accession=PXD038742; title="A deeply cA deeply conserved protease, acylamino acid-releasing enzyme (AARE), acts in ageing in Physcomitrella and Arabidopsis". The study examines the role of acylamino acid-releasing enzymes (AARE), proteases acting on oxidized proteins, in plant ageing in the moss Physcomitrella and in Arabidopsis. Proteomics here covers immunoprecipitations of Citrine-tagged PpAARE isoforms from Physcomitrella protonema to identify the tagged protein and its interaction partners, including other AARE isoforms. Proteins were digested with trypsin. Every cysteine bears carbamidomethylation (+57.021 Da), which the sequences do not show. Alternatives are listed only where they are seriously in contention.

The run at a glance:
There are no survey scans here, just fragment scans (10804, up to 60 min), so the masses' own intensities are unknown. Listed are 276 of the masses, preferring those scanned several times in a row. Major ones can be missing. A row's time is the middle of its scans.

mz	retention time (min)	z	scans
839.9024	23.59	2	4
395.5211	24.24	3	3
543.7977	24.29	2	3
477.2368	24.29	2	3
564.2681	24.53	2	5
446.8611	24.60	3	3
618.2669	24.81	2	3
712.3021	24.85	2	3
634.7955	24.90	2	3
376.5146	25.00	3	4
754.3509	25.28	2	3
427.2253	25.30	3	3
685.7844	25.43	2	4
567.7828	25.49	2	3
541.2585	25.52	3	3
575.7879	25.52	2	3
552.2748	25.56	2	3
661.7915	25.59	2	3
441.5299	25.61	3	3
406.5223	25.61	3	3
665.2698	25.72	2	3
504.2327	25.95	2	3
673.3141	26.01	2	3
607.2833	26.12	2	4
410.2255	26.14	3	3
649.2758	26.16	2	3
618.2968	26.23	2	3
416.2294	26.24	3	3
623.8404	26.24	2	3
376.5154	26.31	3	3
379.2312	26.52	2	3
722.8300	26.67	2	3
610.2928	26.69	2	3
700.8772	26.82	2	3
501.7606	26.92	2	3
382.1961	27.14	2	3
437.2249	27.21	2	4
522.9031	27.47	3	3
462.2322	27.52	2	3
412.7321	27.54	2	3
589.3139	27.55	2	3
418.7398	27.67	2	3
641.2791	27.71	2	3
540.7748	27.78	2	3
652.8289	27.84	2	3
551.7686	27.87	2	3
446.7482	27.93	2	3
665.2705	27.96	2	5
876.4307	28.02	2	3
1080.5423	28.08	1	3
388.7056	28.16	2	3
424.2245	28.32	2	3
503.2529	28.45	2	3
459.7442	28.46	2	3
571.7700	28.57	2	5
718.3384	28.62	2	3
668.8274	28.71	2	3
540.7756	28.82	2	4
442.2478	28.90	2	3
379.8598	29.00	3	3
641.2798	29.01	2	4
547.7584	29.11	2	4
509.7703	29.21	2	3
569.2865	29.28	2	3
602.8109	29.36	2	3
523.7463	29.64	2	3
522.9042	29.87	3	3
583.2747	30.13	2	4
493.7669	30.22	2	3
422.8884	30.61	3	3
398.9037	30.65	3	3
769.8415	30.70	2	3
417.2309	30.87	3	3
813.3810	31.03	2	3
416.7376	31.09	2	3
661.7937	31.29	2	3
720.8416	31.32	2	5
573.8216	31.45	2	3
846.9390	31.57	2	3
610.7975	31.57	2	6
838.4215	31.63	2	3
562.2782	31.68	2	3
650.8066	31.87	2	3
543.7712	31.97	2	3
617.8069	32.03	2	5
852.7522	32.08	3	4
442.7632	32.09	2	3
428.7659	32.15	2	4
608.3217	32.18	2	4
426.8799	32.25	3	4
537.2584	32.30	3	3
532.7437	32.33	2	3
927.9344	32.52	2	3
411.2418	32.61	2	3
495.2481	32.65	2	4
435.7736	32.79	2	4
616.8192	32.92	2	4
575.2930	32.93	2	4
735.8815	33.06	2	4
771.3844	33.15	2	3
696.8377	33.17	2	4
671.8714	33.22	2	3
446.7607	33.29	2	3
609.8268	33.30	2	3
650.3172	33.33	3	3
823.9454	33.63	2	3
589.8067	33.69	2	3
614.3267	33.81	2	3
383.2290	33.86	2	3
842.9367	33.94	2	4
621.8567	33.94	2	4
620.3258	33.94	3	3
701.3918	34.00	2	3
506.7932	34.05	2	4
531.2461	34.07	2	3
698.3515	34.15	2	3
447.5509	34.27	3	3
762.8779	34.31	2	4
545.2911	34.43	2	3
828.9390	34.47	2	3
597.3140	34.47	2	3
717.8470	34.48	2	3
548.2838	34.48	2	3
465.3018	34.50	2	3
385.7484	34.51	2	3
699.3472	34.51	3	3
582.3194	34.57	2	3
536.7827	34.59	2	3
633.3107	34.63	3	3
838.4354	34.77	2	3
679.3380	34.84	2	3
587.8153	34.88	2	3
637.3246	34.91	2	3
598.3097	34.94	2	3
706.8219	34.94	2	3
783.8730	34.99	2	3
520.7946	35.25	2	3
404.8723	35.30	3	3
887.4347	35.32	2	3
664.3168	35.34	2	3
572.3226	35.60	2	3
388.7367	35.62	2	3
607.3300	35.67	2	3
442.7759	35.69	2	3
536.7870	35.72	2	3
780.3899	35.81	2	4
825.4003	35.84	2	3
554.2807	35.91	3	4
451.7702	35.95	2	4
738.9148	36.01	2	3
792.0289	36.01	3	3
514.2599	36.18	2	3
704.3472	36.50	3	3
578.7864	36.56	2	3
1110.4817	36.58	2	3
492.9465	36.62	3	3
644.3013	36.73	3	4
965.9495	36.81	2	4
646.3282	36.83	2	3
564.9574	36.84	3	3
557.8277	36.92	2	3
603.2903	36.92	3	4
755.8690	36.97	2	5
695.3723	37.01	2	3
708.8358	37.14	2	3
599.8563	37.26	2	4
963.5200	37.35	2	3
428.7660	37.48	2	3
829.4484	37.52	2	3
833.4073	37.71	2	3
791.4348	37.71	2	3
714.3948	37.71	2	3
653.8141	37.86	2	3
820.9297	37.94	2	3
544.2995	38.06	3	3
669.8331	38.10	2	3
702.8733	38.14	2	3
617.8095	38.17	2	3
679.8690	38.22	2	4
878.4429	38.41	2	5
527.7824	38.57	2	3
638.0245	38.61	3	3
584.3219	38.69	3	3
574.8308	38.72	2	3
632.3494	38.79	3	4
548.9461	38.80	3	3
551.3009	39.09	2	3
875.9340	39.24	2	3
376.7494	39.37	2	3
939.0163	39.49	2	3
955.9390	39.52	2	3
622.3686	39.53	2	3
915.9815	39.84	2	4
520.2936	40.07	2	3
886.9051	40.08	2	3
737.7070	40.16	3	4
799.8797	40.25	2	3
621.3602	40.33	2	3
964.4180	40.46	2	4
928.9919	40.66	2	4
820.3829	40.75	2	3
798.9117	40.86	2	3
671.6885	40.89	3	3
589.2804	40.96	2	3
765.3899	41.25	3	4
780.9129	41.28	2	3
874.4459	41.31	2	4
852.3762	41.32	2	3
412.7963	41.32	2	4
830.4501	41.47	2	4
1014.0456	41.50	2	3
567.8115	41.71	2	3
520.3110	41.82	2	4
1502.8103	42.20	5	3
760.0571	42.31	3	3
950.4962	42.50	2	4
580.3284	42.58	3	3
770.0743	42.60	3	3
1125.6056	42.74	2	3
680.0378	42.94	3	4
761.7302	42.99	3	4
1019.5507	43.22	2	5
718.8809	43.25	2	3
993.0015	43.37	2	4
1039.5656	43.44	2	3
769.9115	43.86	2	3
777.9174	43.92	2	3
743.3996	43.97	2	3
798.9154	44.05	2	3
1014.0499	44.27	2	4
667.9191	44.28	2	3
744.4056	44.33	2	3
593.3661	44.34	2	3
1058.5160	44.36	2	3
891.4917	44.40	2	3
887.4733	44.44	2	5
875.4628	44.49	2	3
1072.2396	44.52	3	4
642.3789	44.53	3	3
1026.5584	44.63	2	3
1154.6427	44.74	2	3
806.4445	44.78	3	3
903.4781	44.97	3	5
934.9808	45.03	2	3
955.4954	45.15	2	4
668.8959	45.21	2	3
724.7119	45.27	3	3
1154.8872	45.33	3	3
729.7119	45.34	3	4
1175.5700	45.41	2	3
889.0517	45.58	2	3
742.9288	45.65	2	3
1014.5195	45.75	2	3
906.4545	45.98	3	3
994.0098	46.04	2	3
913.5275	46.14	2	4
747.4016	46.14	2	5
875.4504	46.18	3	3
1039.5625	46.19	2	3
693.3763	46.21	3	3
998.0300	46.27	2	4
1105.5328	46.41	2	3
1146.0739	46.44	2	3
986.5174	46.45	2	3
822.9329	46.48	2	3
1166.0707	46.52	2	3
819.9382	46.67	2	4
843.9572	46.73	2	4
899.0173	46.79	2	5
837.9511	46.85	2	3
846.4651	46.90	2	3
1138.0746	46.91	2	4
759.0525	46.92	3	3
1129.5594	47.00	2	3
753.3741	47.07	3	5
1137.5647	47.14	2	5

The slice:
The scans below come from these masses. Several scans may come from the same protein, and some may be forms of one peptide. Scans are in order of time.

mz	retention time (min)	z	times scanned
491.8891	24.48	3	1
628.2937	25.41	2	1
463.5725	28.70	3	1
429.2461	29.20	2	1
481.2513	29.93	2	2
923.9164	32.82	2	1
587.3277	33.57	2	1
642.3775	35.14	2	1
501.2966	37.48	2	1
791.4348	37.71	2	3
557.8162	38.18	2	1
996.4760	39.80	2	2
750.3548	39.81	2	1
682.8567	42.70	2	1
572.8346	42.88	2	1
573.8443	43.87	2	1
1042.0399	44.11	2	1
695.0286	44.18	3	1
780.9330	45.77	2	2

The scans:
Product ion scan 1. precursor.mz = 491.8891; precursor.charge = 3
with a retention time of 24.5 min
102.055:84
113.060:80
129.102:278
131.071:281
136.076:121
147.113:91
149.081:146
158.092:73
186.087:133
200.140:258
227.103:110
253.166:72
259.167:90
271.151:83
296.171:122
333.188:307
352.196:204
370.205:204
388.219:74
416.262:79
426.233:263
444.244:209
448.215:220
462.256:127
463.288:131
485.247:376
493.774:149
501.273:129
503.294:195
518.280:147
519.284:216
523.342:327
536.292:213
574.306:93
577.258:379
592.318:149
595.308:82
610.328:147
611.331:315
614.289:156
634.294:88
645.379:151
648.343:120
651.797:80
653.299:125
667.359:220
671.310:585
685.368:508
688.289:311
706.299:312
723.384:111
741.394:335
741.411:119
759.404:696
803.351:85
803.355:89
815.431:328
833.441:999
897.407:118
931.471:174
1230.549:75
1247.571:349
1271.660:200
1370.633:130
Best match: NRVDEGPEEDSAR (confidence 0.99)
From: ZFYVE26-like TPR repeats domain-containing protein (LOC112295824, A0A2K1IWX3, Physcomitrium patens)
Marked peaks: 333.188 = y3, 448.215 = y4, 577.258 = y5, 706.299 = y6, 803.351 = y7, 271.151 = b2, 485.247 = b4, 614.289 = b5, 671.310 = b6, 897.407 = b8, 158.092 = y1-NH3, 688.289 = y6-H2O, 653.299 = b6-H2O, 102.055 = imm. E

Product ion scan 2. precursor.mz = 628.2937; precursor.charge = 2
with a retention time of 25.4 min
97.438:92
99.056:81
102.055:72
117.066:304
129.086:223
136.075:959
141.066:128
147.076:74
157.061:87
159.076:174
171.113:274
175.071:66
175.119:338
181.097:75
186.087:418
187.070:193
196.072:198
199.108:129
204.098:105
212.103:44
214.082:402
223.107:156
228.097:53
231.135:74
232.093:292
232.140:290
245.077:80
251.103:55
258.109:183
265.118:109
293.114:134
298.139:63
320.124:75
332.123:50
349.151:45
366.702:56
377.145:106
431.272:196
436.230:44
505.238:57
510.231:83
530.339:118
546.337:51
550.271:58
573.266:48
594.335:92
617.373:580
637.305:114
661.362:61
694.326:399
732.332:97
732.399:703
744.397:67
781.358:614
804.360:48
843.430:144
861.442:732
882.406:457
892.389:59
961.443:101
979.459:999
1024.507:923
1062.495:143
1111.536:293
Best match: SSTPTSGSNFNR picked at isotope +1 (confidence 0.99)
From: ZFYVE26-like TPR repeats domain-containing protein (LOC112295824, A0A2K1IWX3, Physcomitrium patens)
Marked peaks: 175.119 = y1, 436.230 = y3, 550.271 = y4, 637.305 = y5, 694.326 = y6, 781.358 = y7, 882.406 = y8, 979.459 = y9, 175.071 = b2, 961.443 = y9-H2O, 1062.495 = y10-H2O, 157.061 = b2-H2O, 258.109 = b3-H2O, 147.076 = a2, 214.082 = int(SGS-H2O), 232.093 = int(SGS), 349.151 = int(SNF)

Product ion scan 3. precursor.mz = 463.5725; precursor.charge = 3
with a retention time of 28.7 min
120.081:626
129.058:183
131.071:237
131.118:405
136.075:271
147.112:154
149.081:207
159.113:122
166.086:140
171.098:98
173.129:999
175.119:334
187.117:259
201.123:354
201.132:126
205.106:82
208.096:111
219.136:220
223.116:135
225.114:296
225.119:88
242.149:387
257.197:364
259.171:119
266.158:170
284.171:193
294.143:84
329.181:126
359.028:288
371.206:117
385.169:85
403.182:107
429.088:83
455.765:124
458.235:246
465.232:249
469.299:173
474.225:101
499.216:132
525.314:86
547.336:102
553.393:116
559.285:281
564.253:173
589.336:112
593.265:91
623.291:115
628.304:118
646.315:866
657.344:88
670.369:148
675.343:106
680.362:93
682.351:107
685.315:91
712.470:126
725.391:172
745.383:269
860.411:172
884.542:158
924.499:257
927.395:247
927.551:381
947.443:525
Best match: LQSLSDVSTSSHK (confidence 0.99)
From: ZFYVE26-like TPR repeats domain-containing protein (LOC112295824, A0A2K1IWX3, Physcomitrium patens)
Marked peaks: 147.112 = y1, 284.171 = y2, 371.206 = y3, 458.235 = y4, 559.285 = y5, 646.315 = y6, 745.383 = y7, 860.411 = y8, 947.443 = y9, 474.225 = y9++, 242.149 = b2, 329.181 = b3, 628.304 = y6-H2O, 403.182 = int(SLSD)

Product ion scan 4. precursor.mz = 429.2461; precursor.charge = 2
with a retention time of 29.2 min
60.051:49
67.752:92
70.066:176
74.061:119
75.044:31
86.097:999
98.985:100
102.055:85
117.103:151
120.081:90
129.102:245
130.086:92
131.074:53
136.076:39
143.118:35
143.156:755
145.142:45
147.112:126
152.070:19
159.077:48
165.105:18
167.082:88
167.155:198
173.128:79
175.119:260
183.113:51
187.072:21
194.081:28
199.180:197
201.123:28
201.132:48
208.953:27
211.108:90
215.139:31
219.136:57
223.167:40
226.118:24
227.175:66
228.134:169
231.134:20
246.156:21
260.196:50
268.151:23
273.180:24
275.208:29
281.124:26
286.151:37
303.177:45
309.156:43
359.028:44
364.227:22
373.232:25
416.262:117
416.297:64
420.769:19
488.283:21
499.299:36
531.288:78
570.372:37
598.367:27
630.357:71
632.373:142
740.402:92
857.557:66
Best match: VQVDLQR (confidence 0.99)
From: ZFYVE26-like TPR repeats domain-containing protein (LOC112295824, A0A2K1IWX3, Physcomitrium patens)
Marked peaks: 175.119 = y1, 303.177 = y2, 416.262 = y3, 531.288 = y4, 630.357 = y5, 228.134 = b2, 286.151 = y2-NH3, 740.402 = y6-H2O, 211.108 = b2-NH3, 86.097 = imm. L/I

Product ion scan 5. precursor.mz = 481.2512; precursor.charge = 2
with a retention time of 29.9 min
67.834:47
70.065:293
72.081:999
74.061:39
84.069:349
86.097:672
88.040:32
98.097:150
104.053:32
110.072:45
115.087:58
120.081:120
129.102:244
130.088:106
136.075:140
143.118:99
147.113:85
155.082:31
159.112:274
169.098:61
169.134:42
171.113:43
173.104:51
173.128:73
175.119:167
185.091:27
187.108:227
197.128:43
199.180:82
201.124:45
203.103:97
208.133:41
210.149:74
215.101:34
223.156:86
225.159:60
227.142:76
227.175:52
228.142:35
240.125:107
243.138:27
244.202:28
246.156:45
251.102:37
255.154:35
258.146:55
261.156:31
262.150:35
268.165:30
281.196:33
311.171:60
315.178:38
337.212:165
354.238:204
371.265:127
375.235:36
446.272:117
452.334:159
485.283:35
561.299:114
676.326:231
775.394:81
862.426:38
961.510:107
Best match: VSVDDAISR (confidence 0.99)
From: ZFYVE26-like TPR repeats domain-containing protein (LOC112295824, A0A2K1IWX3, Physcomitrium patens)
Marked peaks: 175.119 = y1, 262.150 = y2, 375.235 = y3, 446.272 = y4, 561.299 = y5, 676.326 = y6, 775.394 = y7, 862.426 = y8, 187.108 = b2, 169.098 = b2-H2O, 268.165 = b3-H2O, 159.112 = a2, 173.128 = int(IS-CO), 201.124 = int(IS), 215.101 = int(VD), 72.081 = imm. V, 86.097 = imm. L/I, 88.040 = imm. D

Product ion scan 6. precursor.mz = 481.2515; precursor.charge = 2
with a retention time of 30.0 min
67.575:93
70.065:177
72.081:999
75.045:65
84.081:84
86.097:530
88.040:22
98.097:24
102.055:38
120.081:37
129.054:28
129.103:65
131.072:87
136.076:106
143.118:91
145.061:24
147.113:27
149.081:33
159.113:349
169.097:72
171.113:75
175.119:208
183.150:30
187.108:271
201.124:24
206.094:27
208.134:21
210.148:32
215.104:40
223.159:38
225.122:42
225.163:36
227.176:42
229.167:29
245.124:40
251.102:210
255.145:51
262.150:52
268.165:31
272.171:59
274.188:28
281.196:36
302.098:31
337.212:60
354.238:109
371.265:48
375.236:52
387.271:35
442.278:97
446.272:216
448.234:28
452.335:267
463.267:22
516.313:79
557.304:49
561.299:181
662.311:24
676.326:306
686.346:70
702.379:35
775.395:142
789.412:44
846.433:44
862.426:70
Same precursor as scan 5 and at about the same time. Shared peaks include that scan's y1, y2, y3, y4, y5, y6, y7 and y8.
Best match: VSVDDAISR (confidence 0.99)
From: ZFYVE26-like TPR repeats domain-containing protein (LOC112295824, A0A2K1IWX3, Physcomitrium patens)
Marked peaks: 175.119 = y1, 262.150 = y2, 375.236 = y3, 446.272 = y4, 561.299 = y5, 676.326 = y6, 775.395 = y7, 862.426 = y8, 187.108 = b2, 245.124 = y2-NH3, 169.097 = b2-H2O, 268.165 = b3-H2O, 159.113 = a2, 201.124 = int(IS), 215.104 = int(VD), 302.098 = int(DDA), 72.081 = imm. V, 86.097 = imm. L/I, 88.040 = imm. D

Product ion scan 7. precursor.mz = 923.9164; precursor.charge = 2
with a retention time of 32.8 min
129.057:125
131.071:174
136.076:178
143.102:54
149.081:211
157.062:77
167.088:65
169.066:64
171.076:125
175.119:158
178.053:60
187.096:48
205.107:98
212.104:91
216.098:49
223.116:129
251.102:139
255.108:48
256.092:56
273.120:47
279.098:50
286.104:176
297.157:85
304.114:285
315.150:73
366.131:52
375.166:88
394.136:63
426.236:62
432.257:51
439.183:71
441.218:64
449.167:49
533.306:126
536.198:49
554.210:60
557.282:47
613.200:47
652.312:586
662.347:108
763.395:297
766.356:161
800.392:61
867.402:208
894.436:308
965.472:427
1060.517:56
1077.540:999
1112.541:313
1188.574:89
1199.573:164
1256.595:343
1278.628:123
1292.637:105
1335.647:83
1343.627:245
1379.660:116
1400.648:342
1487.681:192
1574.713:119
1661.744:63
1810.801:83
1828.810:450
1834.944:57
Best match: QGSSSGSGSFAMTETSAVR (confidence 0.99)
From: ZFYVE26-like TPR repeats domain-containing protein (LOC112295824, A0A2K1IWX3, Physcomitrium patens)
Marked peaks: 175.119 = y1, 432.257 = y4, 533.306 = y5, 662.347 = y6, 763.395 = y7, 894.436 = y8, 965.472 = y9, 1112.541 = y10, 1199.573 = y11, 1256.595 = y12, 1343.627 = y13, 1400.648 = y14, 1487.681 = y15, 1574.713 = y16, 1661.744 = y17, 273.120 = b3, 255.108 = b3-H2O, 256.092 = b3-NH3
Probably co-isolated: STDYSSQPITNPNYMK (2+, m/z 923.42): 304.114 = b3, 441.218 = y3, 554.210 = b5, 652.312 = y5, 766.356 = y6, 867.402 = y7, 1077.540 = y9, 1292.637 = y11, 1379.660 = y12

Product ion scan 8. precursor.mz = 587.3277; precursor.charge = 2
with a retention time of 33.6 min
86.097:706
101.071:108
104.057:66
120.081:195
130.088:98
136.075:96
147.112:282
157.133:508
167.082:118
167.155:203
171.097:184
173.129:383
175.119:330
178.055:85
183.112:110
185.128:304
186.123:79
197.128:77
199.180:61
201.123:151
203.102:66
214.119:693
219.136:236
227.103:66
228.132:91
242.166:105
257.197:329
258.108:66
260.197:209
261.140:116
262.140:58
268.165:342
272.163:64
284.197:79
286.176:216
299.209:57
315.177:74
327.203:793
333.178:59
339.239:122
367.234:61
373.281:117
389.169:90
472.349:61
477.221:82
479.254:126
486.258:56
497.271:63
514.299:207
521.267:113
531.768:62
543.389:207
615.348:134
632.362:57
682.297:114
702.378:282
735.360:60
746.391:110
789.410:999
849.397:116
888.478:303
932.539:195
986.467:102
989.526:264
Best match: ALTVSSTPLER (confidence 0.99)
From: ZFYVE26-like TPR repeats domain-containing protein (LOC112295824, A0A2K1IWX3, Physcomitrium patens)
Marked peaks: 175.119 = y1, 514.299 = y4, 615.348 = y5, 702.378 = y6, 789.410 = y7, 888.478 = y8, 989.526 = y9, 185.128 = b2, 286.176 = b3, 497.271 = y4-NH3, 486.258 = y9-H2O++, 268.165 = b3-H2O, 367.234 = b4-H2O, 157.133 = a2, 86.097 = imm. L/I

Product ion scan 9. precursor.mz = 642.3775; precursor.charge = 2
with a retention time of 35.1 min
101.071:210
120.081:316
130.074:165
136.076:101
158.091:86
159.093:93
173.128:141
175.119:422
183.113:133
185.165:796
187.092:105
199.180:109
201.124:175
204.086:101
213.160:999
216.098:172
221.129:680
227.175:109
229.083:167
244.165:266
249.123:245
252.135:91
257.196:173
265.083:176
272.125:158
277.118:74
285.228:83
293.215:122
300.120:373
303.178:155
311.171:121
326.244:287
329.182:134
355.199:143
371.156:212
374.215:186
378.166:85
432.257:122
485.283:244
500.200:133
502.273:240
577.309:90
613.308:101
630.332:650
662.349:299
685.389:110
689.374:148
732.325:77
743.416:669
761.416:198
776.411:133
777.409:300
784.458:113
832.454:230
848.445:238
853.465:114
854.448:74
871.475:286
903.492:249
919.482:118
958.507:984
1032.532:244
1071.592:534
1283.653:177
Best match: VLLSQIQQAGAR (confidence 0.99)
From: ZFYVE26-like TPR repeats domain-containing protein (LOC112295824, A0A2K1IWX3, Physcomitrium patens)
Marked peaks: 175.119 = y1, 303.178 = y3, 374.215 = y4, 502.273 = y5, 630.332 = y6, 743.416 = y7, 871.475 = y8, 958.507 = y9, 1071.592 = y10, 213.160 = b2, 326.244 = b3, 158.091 = y1-NH3, 613.308 = y6-NH3, 854.448 = y8-NH3, 185.165 = a2, 173.128 = int(LS-CO), 183.113 = int(LS-H2O), 199.180 = int(LL-CO), 201.124 = int(LS), 216.098 = int(SQ), 227.175 = int(LL), 311.171 = int(LSQ-H2O), 329.182 = int(LSQ), 101.071 = imm. Q

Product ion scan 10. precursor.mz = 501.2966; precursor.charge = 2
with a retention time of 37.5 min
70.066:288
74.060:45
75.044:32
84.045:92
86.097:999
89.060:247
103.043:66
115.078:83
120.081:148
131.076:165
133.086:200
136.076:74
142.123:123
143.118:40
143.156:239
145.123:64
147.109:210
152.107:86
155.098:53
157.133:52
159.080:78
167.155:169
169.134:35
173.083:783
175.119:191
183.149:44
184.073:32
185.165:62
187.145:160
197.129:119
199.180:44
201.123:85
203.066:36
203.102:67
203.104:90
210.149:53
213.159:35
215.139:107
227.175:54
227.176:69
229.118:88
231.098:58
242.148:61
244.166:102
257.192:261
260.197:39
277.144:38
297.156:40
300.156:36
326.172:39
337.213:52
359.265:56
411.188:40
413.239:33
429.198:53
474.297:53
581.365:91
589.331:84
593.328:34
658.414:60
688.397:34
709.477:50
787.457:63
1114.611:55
Best match: LTEALDLVK (confidence 0.65)
From: ZFYVE26-like TPR repeats domain-containing protein (LOC112295824, A0A2K1IWX3, Physcomitrium patens), if the peptide is right
Marked peaks: 359.265 = y3, 474.297 = y4, 658.414 = y6, 787.457 = y7, 215.139 = b2, 197.129 = b2-H2O, 326.172 = b3-H2O, 187.145 = a2, 300.156 = int(ALD), 413.239 = int(ALDL), 429.198 = int(EALD), 74.060 = imm. T, 84.045 = imm. E-H2O, 86.097 = imm. L/I

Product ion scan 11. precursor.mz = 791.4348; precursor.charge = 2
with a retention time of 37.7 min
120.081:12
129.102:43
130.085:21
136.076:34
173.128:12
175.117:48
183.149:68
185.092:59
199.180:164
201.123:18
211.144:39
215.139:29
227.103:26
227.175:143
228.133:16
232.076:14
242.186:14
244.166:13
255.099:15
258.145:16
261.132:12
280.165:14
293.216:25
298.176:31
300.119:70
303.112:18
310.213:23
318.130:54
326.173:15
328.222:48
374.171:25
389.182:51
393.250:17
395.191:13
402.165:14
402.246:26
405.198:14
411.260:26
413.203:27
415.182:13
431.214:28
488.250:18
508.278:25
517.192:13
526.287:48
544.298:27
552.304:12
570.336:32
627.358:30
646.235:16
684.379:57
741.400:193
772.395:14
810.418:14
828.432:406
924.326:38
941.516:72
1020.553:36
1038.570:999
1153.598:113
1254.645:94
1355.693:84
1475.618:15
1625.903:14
Best match: LLTTDPISGGGPAGGLR (confidence 0.99)
From: ZFYVE26-like TPR repeats domain-containing protein (LOC112295824, A0A2K1IWX3, Physcomitrium patens)
Marked peaks: 175.117 = y1, 402.246 = y4, 570.336 = y6, 627.358 = y7, 684.379 = y8, 741.400 = y9, 828.432 = y10, 941.516 = y11, 1038.570 = y12, 1153.598 = y13, 1254.645 = y14, 1355.693 = y15, 227.175 = b2, 328.222 = b3, 544.298 = b5, 810.418 = y10-H2O, 1020.553 = y12-H2O, 310.213 = b3-H2O, 411.260 = b4-H2O, 526.287 = b5-H2O, 199.180 = a2, 173.128 = int(IS-CO), 183.149 = int(PI-CO), 201.123 = int(IS), 211.144 = int(PI), 215.139 = int(LT), 228.133 = int(GGL), 258.145 = int(ISG), 280.165 = int(PIS-H2O), 298.176 = int(PIS), 300.119 = int(TTD-H2O), 318.130 = int(TTD), 326.173 = int(DPI), 413.203 = int(DPIS), 415.182 = int(TTDP), 431.214 = int(LTTD)

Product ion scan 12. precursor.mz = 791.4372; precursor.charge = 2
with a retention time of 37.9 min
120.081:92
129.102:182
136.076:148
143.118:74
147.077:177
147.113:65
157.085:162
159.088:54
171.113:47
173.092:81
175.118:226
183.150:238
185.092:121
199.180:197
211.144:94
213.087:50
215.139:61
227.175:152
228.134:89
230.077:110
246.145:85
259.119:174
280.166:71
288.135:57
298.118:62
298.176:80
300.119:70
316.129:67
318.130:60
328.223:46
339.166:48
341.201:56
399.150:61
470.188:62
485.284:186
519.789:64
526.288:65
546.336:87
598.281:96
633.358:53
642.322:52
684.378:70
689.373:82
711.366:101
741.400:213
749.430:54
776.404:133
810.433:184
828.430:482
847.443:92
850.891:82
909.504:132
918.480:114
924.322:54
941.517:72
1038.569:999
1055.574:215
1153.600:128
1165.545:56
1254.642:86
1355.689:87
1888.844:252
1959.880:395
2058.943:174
Same precursor as scan 11 and at about the same time. The peaks in common include scan 11's y8, y9, y10, y11, y12, y13, y14 and y15.
Best match: LLTTDPISGGGPAGGLR (confidence 0.99)
From: ZFYVE26-like TPR repeats domain-containing protein (LOC112295824, A0A2K1IWX3, Physcomitrium patens)
Marked peaks: 175.118 = y1, 684.378 = y8, 741.400 = y9, 828.430 = y10, 941.517 = y11, 1038.569 = y12, 519.789 = y12++, 1153.600 = y13, 1254.642 = y14, 1355.689 = y15, 227.175 = b2, 328.223 = b3, 526.288 = b5-H2O, 199.180 = a2, 228.134 = int(GGL), 280.166 = int(PIS-H2O), 298.176 = int(PIS), 300.119 = int(TTD-H2O), 318.130 = int(TTD)

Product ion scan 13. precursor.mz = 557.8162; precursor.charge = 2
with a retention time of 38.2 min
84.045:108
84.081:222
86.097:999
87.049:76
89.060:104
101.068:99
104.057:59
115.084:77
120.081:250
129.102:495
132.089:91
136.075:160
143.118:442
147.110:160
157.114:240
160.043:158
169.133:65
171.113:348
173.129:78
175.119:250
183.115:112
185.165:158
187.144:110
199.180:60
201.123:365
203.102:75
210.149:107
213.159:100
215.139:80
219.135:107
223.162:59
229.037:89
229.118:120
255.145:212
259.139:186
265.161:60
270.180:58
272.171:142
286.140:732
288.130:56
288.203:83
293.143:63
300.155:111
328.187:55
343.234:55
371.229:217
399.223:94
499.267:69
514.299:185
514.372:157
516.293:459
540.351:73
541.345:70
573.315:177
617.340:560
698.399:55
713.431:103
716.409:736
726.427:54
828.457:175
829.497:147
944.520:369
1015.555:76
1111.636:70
Best match: VADIVTPFPR (confidence 0.99)
From: ZFYVE26-like TPR repeats domain-containing protein (LOC112295824, A0A2K1IWX3, Physcomitrium patens)
Marked peaks: 175.119 = y1, 272.171 = y2, 516.293 = y4, 617.340 = y5, 716.409 = y6, 829.497 = y7, 944.520 = y8, 1015.555 = y9, 171.113 = b2, 286.140 = b3, 399.223 = b4, 255.145 = y2-NH3, 499.267 = y4-NH3, 698.399 = y6-H2O, 143.118 = a2, 371.229 = a4, 173.129 = int(VT-CO), 185.165 = int(IV-CO), 201.123 = int(VT), 213.159 = int(IV), 229.118 = int(DI), 300.155 = int(ADI), 328.187 = int(DIV), 86.097 = imm. L/I, 120.081 = imm. F

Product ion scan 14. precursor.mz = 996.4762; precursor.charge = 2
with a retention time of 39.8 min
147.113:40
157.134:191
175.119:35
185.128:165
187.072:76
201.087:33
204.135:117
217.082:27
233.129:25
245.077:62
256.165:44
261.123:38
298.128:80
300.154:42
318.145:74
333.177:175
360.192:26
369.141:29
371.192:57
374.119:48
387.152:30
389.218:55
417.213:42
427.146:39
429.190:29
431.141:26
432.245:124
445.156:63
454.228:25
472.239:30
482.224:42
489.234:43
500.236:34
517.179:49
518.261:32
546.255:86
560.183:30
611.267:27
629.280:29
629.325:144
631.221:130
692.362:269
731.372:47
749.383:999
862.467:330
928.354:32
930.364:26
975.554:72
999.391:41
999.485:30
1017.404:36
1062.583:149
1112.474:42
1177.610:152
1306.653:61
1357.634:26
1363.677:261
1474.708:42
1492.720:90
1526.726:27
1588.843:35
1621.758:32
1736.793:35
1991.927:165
Best match: ALADEEGEDSLIGPYVEGK (confidence 0.99)
From: ZFYVE26-like TPR repeats domain-containing protein (LOC112295824, A0A2K1IWX3, Physcomitrium patens)
Marked peaks: 147.113 = y1, 204.135 = y2, 333.177 = y3, 432.245 = y4, 692.362 = y6, 749.383 = y7, 862.467 = y8, 975.554 = y9, 1062.583 = y10, 1177.610 = y11, 1306.653 = y12, 1363.677 = y13, 1492.720 = y14, 1621.758 = y15, 1736.793 = y16, 185.128 = b2, 256.165 = b3, 371.192 = b4, 500.236 = b5, 629.280 = b6, 930.364 = b9, 1017.404 = b10, 731.372 = y7-H2O, 1474.708 = y14-H2O, 482.224 = b5-H2O, 611.267 = b6-H2O, 999.391 = b10-H2O, 1112.474 = b11-H2O, 157.134 = a2, 472.239 = a5, 187.072 = int(AD), 217.082 = int(DE-CO), 233.129 = int(PY-CO), 245.077 = int(DE), 261.123 = int(PY), 300.154 = int(LAD), 318.145 = int(GPY), 360.192 = int(PYV), 374.119 = int(DEE), 417.213 = int(GPYV), 431.141 = int(DEEG), 445.156 = int(ADEE), 489.234 = int(PYVE), 546.255 = int(PYVEG)

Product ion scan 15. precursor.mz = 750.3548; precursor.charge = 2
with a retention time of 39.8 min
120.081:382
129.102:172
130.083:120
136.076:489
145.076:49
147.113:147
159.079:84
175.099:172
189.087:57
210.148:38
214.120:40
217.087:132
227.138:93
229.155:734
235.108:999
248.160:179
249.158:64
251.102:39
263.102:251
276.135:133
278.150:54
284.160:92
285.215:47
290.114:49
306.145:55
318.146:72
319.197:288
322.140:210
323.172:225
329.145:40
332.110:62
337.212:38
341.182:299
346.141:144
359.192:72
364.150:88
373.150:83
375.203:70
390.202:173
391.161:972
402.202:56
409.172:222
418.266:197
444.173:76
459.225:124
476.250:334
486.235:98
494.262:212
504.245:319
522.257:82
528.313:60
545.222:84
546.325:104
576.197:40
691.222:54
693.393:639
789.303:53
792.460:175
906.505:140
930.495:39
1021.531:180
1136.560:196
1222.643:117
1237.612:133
Best match: DFTDDNVFQVATK (confidence 0.99)
From: ZFYVE26-like TPR repeats domain-containing protein (LOC112295824, A0A2K1IWX3, Physcomitrium patens)
Marked peaks: 147.113 = y1, 248.160 = y2, 319.197 = y3, 418.266 = y4, 546.325 = y5, 693.393 = y6, 792.460 = y7, 906.505 = y8, 1021.531 = y9, 1136.560 = y10, 1237.612 = y11, 263.102 = b2, 364.150 = b3, 129.102 = y1-H2O, 528.313 = y5-H2O, 346.141 = b3-H2O, 576.197 = b5-H2O, 691.222 = b6-NH3, 789.303 = b7-H2O, 235.108 = a2, 329.145 = int(DNV), 332.110 = int(TDD), 375.203 = int(VFQ), 444.173 = int(DDNV), 120.081 = imm. F

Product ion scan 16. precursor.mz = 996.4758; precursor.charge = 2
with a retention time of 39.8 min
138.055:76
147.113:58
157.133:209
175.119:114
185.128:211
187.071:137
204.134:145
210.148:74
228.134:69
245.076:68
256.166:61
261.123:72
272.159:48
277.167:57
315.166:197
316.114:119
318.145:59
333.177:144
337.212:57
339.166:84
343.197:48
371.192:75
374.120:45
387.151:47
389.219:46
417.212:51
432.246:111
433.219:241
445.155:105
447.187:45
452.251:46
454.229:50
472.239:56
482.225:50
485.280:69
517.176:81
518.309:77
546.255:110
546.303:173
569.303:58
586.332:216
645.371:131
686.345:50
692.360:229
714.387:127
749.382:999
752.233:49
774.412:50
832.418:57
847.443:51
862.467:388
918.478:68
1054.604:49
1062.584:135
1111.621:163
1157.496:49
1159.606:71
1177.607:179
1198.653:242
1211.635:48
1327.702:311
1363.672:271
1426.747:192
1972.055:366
Same precursor as scan 14 and at about the same time. The peaks in common include that scan's y3, y4, y6, y7, y8, y10, y11 and y13.
Best match: ALADEEGEDSLIGPYVEGK (confidence 0.99)
From: ZFYVE26-like TPR repeats domain-containing protein (LOC112295824, A0A2K1IWX3, Physcomitrium patens)
Marked peaks: 147.113 = y1, 204.134 = y2, 333.177 = y3, 432.246 = y4, 692.360 = y6, 749.382 = y7, 862.467 = y8, 1062.584 = y10, 1177.607 = y11, 1363.672 = y13, 185.128 = b2, 256.166 = b3, 371.192 = b4, 315.166 = y3-H2O, 1159.606 = y11-H2O, 482.225 = b5-H2O, 157.133 = a2, 343.197 = a4, 187.071 = int(AD), 245.076 = int(DE), 261.123 = int(PY), 316.114 = int(ADE), 318.145 = int(GPY), 374.120 = int(DEE), 417.212 = int(GPYV), 445.155 = int(ADEE), 546.255 = int(PYVEG)

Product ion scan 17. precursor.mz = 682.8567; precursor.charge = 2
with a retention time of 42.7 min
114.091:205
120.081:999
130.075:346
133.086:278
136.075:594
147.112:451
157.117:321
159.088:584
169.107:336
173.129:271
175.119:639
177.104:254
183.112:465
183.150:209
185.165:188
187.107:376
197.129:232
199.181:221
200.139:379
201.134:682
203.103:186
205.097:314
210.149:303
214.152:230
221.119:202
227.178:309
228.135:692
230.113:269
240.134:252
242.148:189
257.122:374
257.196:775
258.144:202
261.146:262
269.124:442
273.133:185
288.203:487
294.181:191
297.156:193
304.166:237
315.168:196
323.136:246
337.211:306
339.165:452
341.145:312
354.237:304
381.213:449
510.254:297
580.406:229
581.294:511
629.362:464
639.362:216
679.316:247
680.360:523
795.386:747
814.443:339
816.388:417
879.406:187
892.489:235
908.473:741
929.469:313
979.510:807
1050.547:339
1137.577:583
Best match: GAVSAALDVAESFK (confidence 0.99)
From: ZFYVE26-like TPR repeats domain-containing protein (LOC112295824, A0A2K1IWX3, Physcomitrium patens)
Marked peaks: 147.112 = y1, 294.181 = y2, 381.213 = y3, 510.254 = y4, 581.294 = y5, 680.360 = y6, 795.386 = y7, 908.473 = y8, 979.510 = y9, 1050.547 = y10, 1137.577 = y11, 228.135 = b3, 315.168 = b4, 297.156 = b4-H2O, 200.139 = a3, 230.113 = int(SAA), 240.134 = int(AVS-H2O), 258.144 = int(AVS), 120.081 = imm. F

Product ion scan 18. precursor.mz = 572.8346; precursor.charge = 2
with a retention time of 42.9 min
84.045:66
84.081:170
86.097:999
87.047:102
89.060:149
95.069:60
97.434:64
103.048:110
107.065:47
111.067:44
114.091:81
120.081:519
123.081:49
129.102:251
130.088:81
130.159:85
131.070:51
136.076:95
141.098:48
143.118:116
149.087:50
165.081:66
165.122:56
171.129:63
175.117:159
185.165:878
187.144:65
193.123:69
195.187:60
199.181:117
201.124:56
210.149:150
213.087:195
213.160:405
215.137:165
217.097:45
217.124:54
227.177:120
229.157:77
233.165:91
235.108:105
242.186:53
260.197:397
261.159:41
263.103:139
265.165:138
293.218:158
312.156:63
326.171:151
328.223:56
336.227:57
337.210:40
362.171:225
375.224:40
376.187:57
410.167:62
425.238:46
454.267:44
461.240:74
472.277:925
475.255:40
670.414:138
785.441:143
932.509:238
Best match: VLFDVVPDIK (confidence 0.99)
From: ZFYVE26-like TPR repeats domain-containing protein (LOC112295824, A0A2K1IWX3, Physcomitrium patens)
Marked peaks: 260.197 = y2, 375.224 = y3, 472.277 = y4, 670.414 = y6, 785.441 = y7, 932.509 = y8, 213.160 = b2, 475.255 = b4, 129.102 = y1-H2O, 130.088 = y1-NH3, 242.186 = y2-H2O, 454.267 = y4-H2O, 185.165 = a2, 213.087 = int(PD), 233.165 = int(LF-CO), 235.108 = int(FD-CO), 261.159 = int(LF), 263.103 = int(FD), 312.156 = int(VPD), 326.171 = int(PDI), 362.171 = int(FDV), 376.187 = int(LFD), 425.238 = int(VPDI), 461.240 = int(FDVV), 84.081 = imm. K-NH3, 86.097 = imm. L/I, 120.081 = imm. F

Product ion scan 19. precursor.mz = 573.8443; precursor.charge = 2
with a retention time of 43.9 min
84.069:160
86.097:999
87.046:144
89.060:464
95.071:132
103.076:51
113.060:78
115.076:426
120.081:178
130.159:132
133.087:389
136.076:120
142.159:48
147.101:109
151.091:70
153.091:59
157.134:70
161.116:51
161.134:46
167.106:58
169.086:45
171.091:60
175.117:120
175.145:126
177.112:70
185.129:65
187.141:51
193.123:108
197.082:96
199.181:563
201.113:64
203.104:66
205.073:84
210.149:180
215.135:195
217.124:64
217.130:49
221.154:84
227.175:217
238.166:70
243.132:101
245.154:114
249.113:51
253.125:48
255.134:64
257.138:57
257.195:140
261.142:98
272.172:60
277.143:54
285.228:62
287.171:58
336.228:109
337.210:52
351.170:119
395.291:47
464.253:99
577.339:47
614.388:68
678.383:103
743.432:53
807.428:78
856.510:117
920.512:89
Best match: LILETLLM[+15.9949]GK (confidence 0.99)
From: ZFYVE26-like TPR repeats domain-containing protein (LOC112295824, A0A2K1IWX3, Physcomitrium patens)
Marked peaks: 351.170 = y3, 464.253 = y4, 577.339 = y5, 678.383 = y6, 807.428 = y7, 920.512 = y8, 227.175 = b2, 287.171 = y3-CH4SO, 614.388 = y6-CH4SO, 743.432 = y7-CH4SO, 856.510 = y8-CH4SO, 199.181 = a2, 86.097 = imm. L/I

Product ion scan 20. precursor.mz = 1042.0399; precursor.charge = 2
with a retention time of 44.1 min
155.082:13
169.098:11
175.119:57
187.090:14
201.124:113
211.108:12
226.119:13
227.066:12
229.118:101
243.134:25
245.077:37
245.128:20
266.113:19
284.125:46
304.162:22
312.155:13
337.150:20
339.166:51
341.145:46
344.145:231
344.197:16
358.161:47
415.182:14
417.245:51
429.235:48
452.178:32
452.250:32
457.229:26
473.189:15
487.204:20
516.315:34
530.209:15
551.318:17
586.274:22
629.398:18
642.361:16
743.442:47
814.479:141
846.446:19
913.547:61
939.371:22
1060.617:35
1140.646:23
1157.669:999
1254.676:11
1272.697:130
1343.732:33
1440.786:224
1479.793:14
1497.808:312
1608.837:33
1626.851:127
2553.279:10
Best match: VEDIEGPADPFVANLVLER (confidence 0.99)
From: ZFYVE26-like TPR repeats domain-containing protein (LOC112295824, A0A2K1IWX3, Physcomitrium patens)
Marked peaks: 175.119 = y1, 304.162 = y2, 417.245 = y3, 516.315 = y4, 629.398 = y5, 743.442 = y6, 814.479 = y7, 913.547 = y8, 1060.617 = y9, 1157.669 = y10, 1272.697 = y11, 1343.732 = y12, 1440.786 = y13, 1497.808 = y14, 1626.851 = y15, 229.118 = b2, 344.145 = b3, 457.229 = b4, 586.274 = b5, 1140.646 = y10-NH3, 1254.676 = y11-H2O, 1479.793 = y14-H2O, 1608.837 = y15-H2O, 211.108 = b2-H2O, 201.124 = a2, 429.235 = a4, 155.082 = int(GP), 169.098 = int(PA), 226.119 = int(GPA), 227.066 = int(ED-H2O), 243.134 = int(IE), 245.077 = int(ED), 245.128 = int(PF), 266.113 = int(EGP-H2O), 284.125 = int(EGP), 341.145 = int(GPAD), 344.197 = int(PFV), 358.161 = int(EDI), 415.182 = int(DIEG), 487.204 = int(EDIE), 642.361 = int(PFVANL)

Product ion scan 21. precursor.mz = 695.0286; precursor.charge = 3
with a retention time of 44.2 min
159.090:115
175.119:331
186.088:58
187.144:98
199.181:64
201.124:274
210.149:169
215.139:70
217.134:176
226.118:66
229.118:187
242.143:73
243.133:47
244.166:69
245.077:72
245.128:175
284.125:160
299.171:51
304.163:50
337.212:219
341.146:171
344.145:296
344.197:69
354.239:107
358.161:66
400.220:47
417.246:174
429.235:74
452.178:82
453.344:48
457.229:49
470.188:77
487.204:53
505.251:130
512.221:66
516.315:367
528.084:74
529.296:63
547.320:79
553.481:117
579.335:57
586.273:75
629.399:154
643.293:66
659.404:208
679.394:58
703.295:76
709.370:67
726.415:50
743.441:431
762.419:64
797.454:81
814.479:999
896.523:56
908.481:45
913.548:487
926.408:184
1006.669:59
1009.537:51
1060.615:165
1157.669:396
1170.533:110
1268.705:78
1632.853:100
Same neutral mass as scan 20, at another charge and at about the same time. Shared peaks include scan 20's y3, y4, y5, y6, y7, y8, y9 and y10.
Best match: VEDIEGPADPFVANLVLER (confidence 0.99)
From: ZFYVE26-like TPR repeats domain-containing protein (LOC112295824, A0A2K1IWX3, Physcomitrium patens)
Marked peaks: 175.119 = y1, 304.163 = y2, 417.246 = y3, 516.315 = y4, 629.399 = y5, 743.441 = y6, 814.479 = y7, 913.548 = y8, 1060.615 = y9, 1157.669 = y10, 579.335 = y10++, 229.118 = b2, 344.145 = b3, 457.229 = b4, 586.273 = b5, 643.293 = b6, 926.408 = b9, 1170.533 = b11, 400.220 = y3-NH3, 726.415 = y6-NH3, 797.454 = y7-NH3, 896.523 = y8-NH3, 201.124 = a2, 429.235 = a4, 186.088 = int(AN), 215.139 = int(IE-CO), 217.134 = int(PF-CO), 226.118 = int(GPA), 243.133 = int(IE), 245.077 = int(ED), 245.128 = int(PF), 284.125 = int(EGP), 299.171 = int(ANL), 341.146 = int(GPAD), 344.197 = int(PFV), 358.161 = int(EDI), 487.204 = int(EDIE)

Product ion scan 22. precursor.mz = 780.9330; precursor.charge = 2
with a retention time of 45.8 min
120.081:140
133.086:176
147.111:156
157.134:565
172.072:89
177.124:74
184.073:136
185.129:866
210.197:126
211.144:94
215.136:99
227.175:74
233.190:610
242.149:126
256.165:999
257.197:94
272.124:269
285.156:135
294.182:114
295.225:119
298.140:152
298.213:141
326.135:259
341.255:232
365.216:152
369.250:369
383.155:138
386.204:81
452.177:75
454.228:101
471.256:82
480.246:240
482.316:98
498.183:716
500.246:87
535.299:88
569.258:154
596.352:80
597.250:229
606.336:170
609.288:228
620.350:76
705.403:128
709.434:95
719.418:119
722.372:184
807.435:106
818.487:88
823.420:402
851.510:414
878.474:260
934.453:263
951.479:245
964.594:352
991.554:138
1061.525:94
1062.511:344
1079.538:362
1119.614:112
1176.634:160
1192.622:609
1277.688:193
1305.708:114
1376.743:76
Best match: ALAILQQTIEDAFK (confidence 0.99)
From: ZFYVE26-like TPR repeats domain-containing protein (LOC112295824, A0A2K1IWX3, Physcomitrium patens)
Marked peaks: 147.111 = y1, 294.182 = y2, 365.216 = y3, 480.246 = y4, 609.288 = y5, 722.372 = y6, 823.420 = y7, 951.479 = y8, 1079.538 = y9, 1192.622 = y10, 1305.708 = y11, 1376.743 = y12, 185.129 = b2, 256.165 = b3, 369.250 = b4, 934.453 = y8-NH3, 1061.525 = y9-H2O, 1062.511 = y9-NH3, 157.134 = a2, 341.255 = a4, 227.175 = int(IL), 242.149 = int(LQ), 298.213 = int(LAI), 471.256 = int(LQQT), 120.081 = imm. F

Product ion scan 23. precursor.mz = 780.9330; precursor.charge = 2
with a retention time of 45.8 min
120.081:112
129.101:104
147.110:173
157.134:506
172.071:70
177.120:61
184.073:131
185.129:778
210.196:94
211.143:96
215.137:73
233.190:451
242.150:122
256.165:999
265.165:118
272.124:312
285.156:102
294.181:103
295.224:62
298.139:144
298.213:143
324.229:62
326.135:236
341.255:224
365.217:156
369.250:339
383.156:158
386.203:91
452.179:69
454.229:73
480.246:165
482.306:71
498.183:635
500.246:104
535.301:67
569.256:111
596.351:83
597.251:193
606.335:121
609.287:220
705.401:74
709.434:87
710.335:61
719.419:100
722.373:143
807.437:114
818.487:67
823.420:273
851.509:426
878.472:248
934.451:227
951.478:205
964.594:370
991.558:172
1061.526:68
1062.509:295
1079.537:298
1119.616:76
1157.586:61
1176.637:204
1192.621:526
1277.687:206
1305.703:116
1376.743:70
Same precursor as scan 22 and at about the same time. Shared peaks include scan 22's y5, y6, y7, y8, y9, y10, y11 and y12.
Best match: ALAILQQTIEDAFK (confidence 0.99)
From: ZFYVE26-like TPR repeats domain-containing protein (LOC112295824, A0A2K1IWX3, Physcomitrium patens)
Marked peaks: 147.110 = y1, 294.181 = y2, 365.217 = y3, 480.246 = y4, 609.287 = y5, 722.373 = y6, 823.420 = y7, 951.478 = y8, 1079.537 = y9, 1192.621 = y10, 1305.703 = y11, 1376.743 = y12, 185.129 = b2, 256.165 = b3, 369.250 = b4, 129.101 = y1-H2O, 934.451 = y8-NH3, 1061.526 = y9-H2O, 1062.509 = y9-NH3, 157.134 = a2, 341.255 = a4, 215.137 = int(TI), 242.150 = int(LQ), 298.213 = int(LAI), 120.081 = imm. F

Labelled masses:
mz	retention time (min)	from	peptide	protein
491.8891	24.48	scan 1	NRVDEGPEEDSAR	ZFYVE26-like TPR repeats domain-containing protein (A0A2K1IWX3)
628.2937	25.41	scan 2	SSTPTSGSNFNR picked at isotope +1	ZFYVE26-like TPR repeats domain-containing protein (A0A2K1IWX3)
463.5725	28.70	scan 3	LQSLSDVSTSSHK	ZFYVE26-like TPR repeats domain-containing protein (A0A2K1IWX3)
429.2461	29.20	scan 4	VQVDLQR	ZFYVE26-like TPR repeats domain-containing protein (A0A2K1IWX3)
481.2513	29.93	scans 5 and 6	VSVDDAISR	ZFYVE26-like TPR repeats domain-containing protein (A0A2K1IWX3)
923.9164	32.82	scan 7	QGSSSGSGSFAMTETSAVR	ZFYVE26-like TPR repeats domain-containing protein (A0A2K1IWX3)
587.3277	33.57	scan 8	ALTVSSTPLER	ZFYVE26-like TPR repeats domain-containing protein (A0A2K1IWX3)
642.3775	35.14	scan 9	VLLSQIQQAGAR	ZFYVE26-like TPR repeats domain-containing protein (A0A2K1IWX3)
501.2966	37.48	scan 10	LTEALDLVK (uncertain)	ZFYVE26-like TPR repeats domain-containing protein (A0A2K1IWX3), if the peptide is right
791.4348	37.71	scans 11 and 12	LLTTDPISGGGPAGGLR	ZFYVE26-like TPR repeats domain-containing protein (A0A2K1IWX3)
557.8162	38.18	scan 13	VADIVTPFPR	ZFYVE26-like TPR repeats domain-containing protein (A0A2K1IWX3)
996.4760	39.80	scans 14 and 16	ALADEEGEDSLIGPYVEGK	ZFYVE26-like TPR repeats domain-containing protein (A0A2K1IWX3)
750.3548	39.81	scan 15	DFTDDNVFQVATK	ZFYVE26-like TPR repeats domain-containing protein (A0A2K1IWX3)
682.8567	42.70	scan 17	GAVSAALDVAESFK	ZFYVE26-like TPR repeats domain-containing protein (A0A2K1IWX3)
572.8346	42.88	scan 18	VLFDVVPDIK	ZFYVE26-like TPR repeats domain-containing protein (A0A2K1IWX3)
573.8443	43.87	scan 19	LILETLLM[+15.9949]GK	ZFYVE26-like TPR repeats domain-containing protein (A0A2K1IWX3)
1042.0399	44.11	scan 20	VEDIEGPADPFVANLVLER	ZFYVE26-like TPR repeats domain-containing protein (A0A2K1IWX3)
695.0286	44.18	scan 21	VEDIEGPADPFVANLVLER	ZFYVE26-like TPR repeats domain-containing protein (A0A2K1IWX3)
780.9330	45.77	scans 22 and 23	ALAILQQTIEDAFK	ZFYVE26-like TPR repeats domain-containing protein (A0A2K1IWX3)

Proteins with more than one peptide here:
- Scans 1, 2, 3, 4, 5, 6, 7, 8, 9, 11, 12, 13, 14, 15, 16, 17, 18, 19, 20, 21, 22 and 23: 17 peptides of ZFYVE26-like TPR repeats domain-containing protein (LOC112295824, A0A2K1IWX3, Physcomitrium patens). These scans cover residues 297-303, 316-328, 469-487, 524-533, 624-642, 651-660, 932-940, 993-1004, 1065-1078, 1094-1112, 1148-1160, 1371-1383, 1630-1643, 1660-1676, 1757-1766, 1794-1804 and 1820-1831 of its 2647 residues. Scan 10 may belong here too.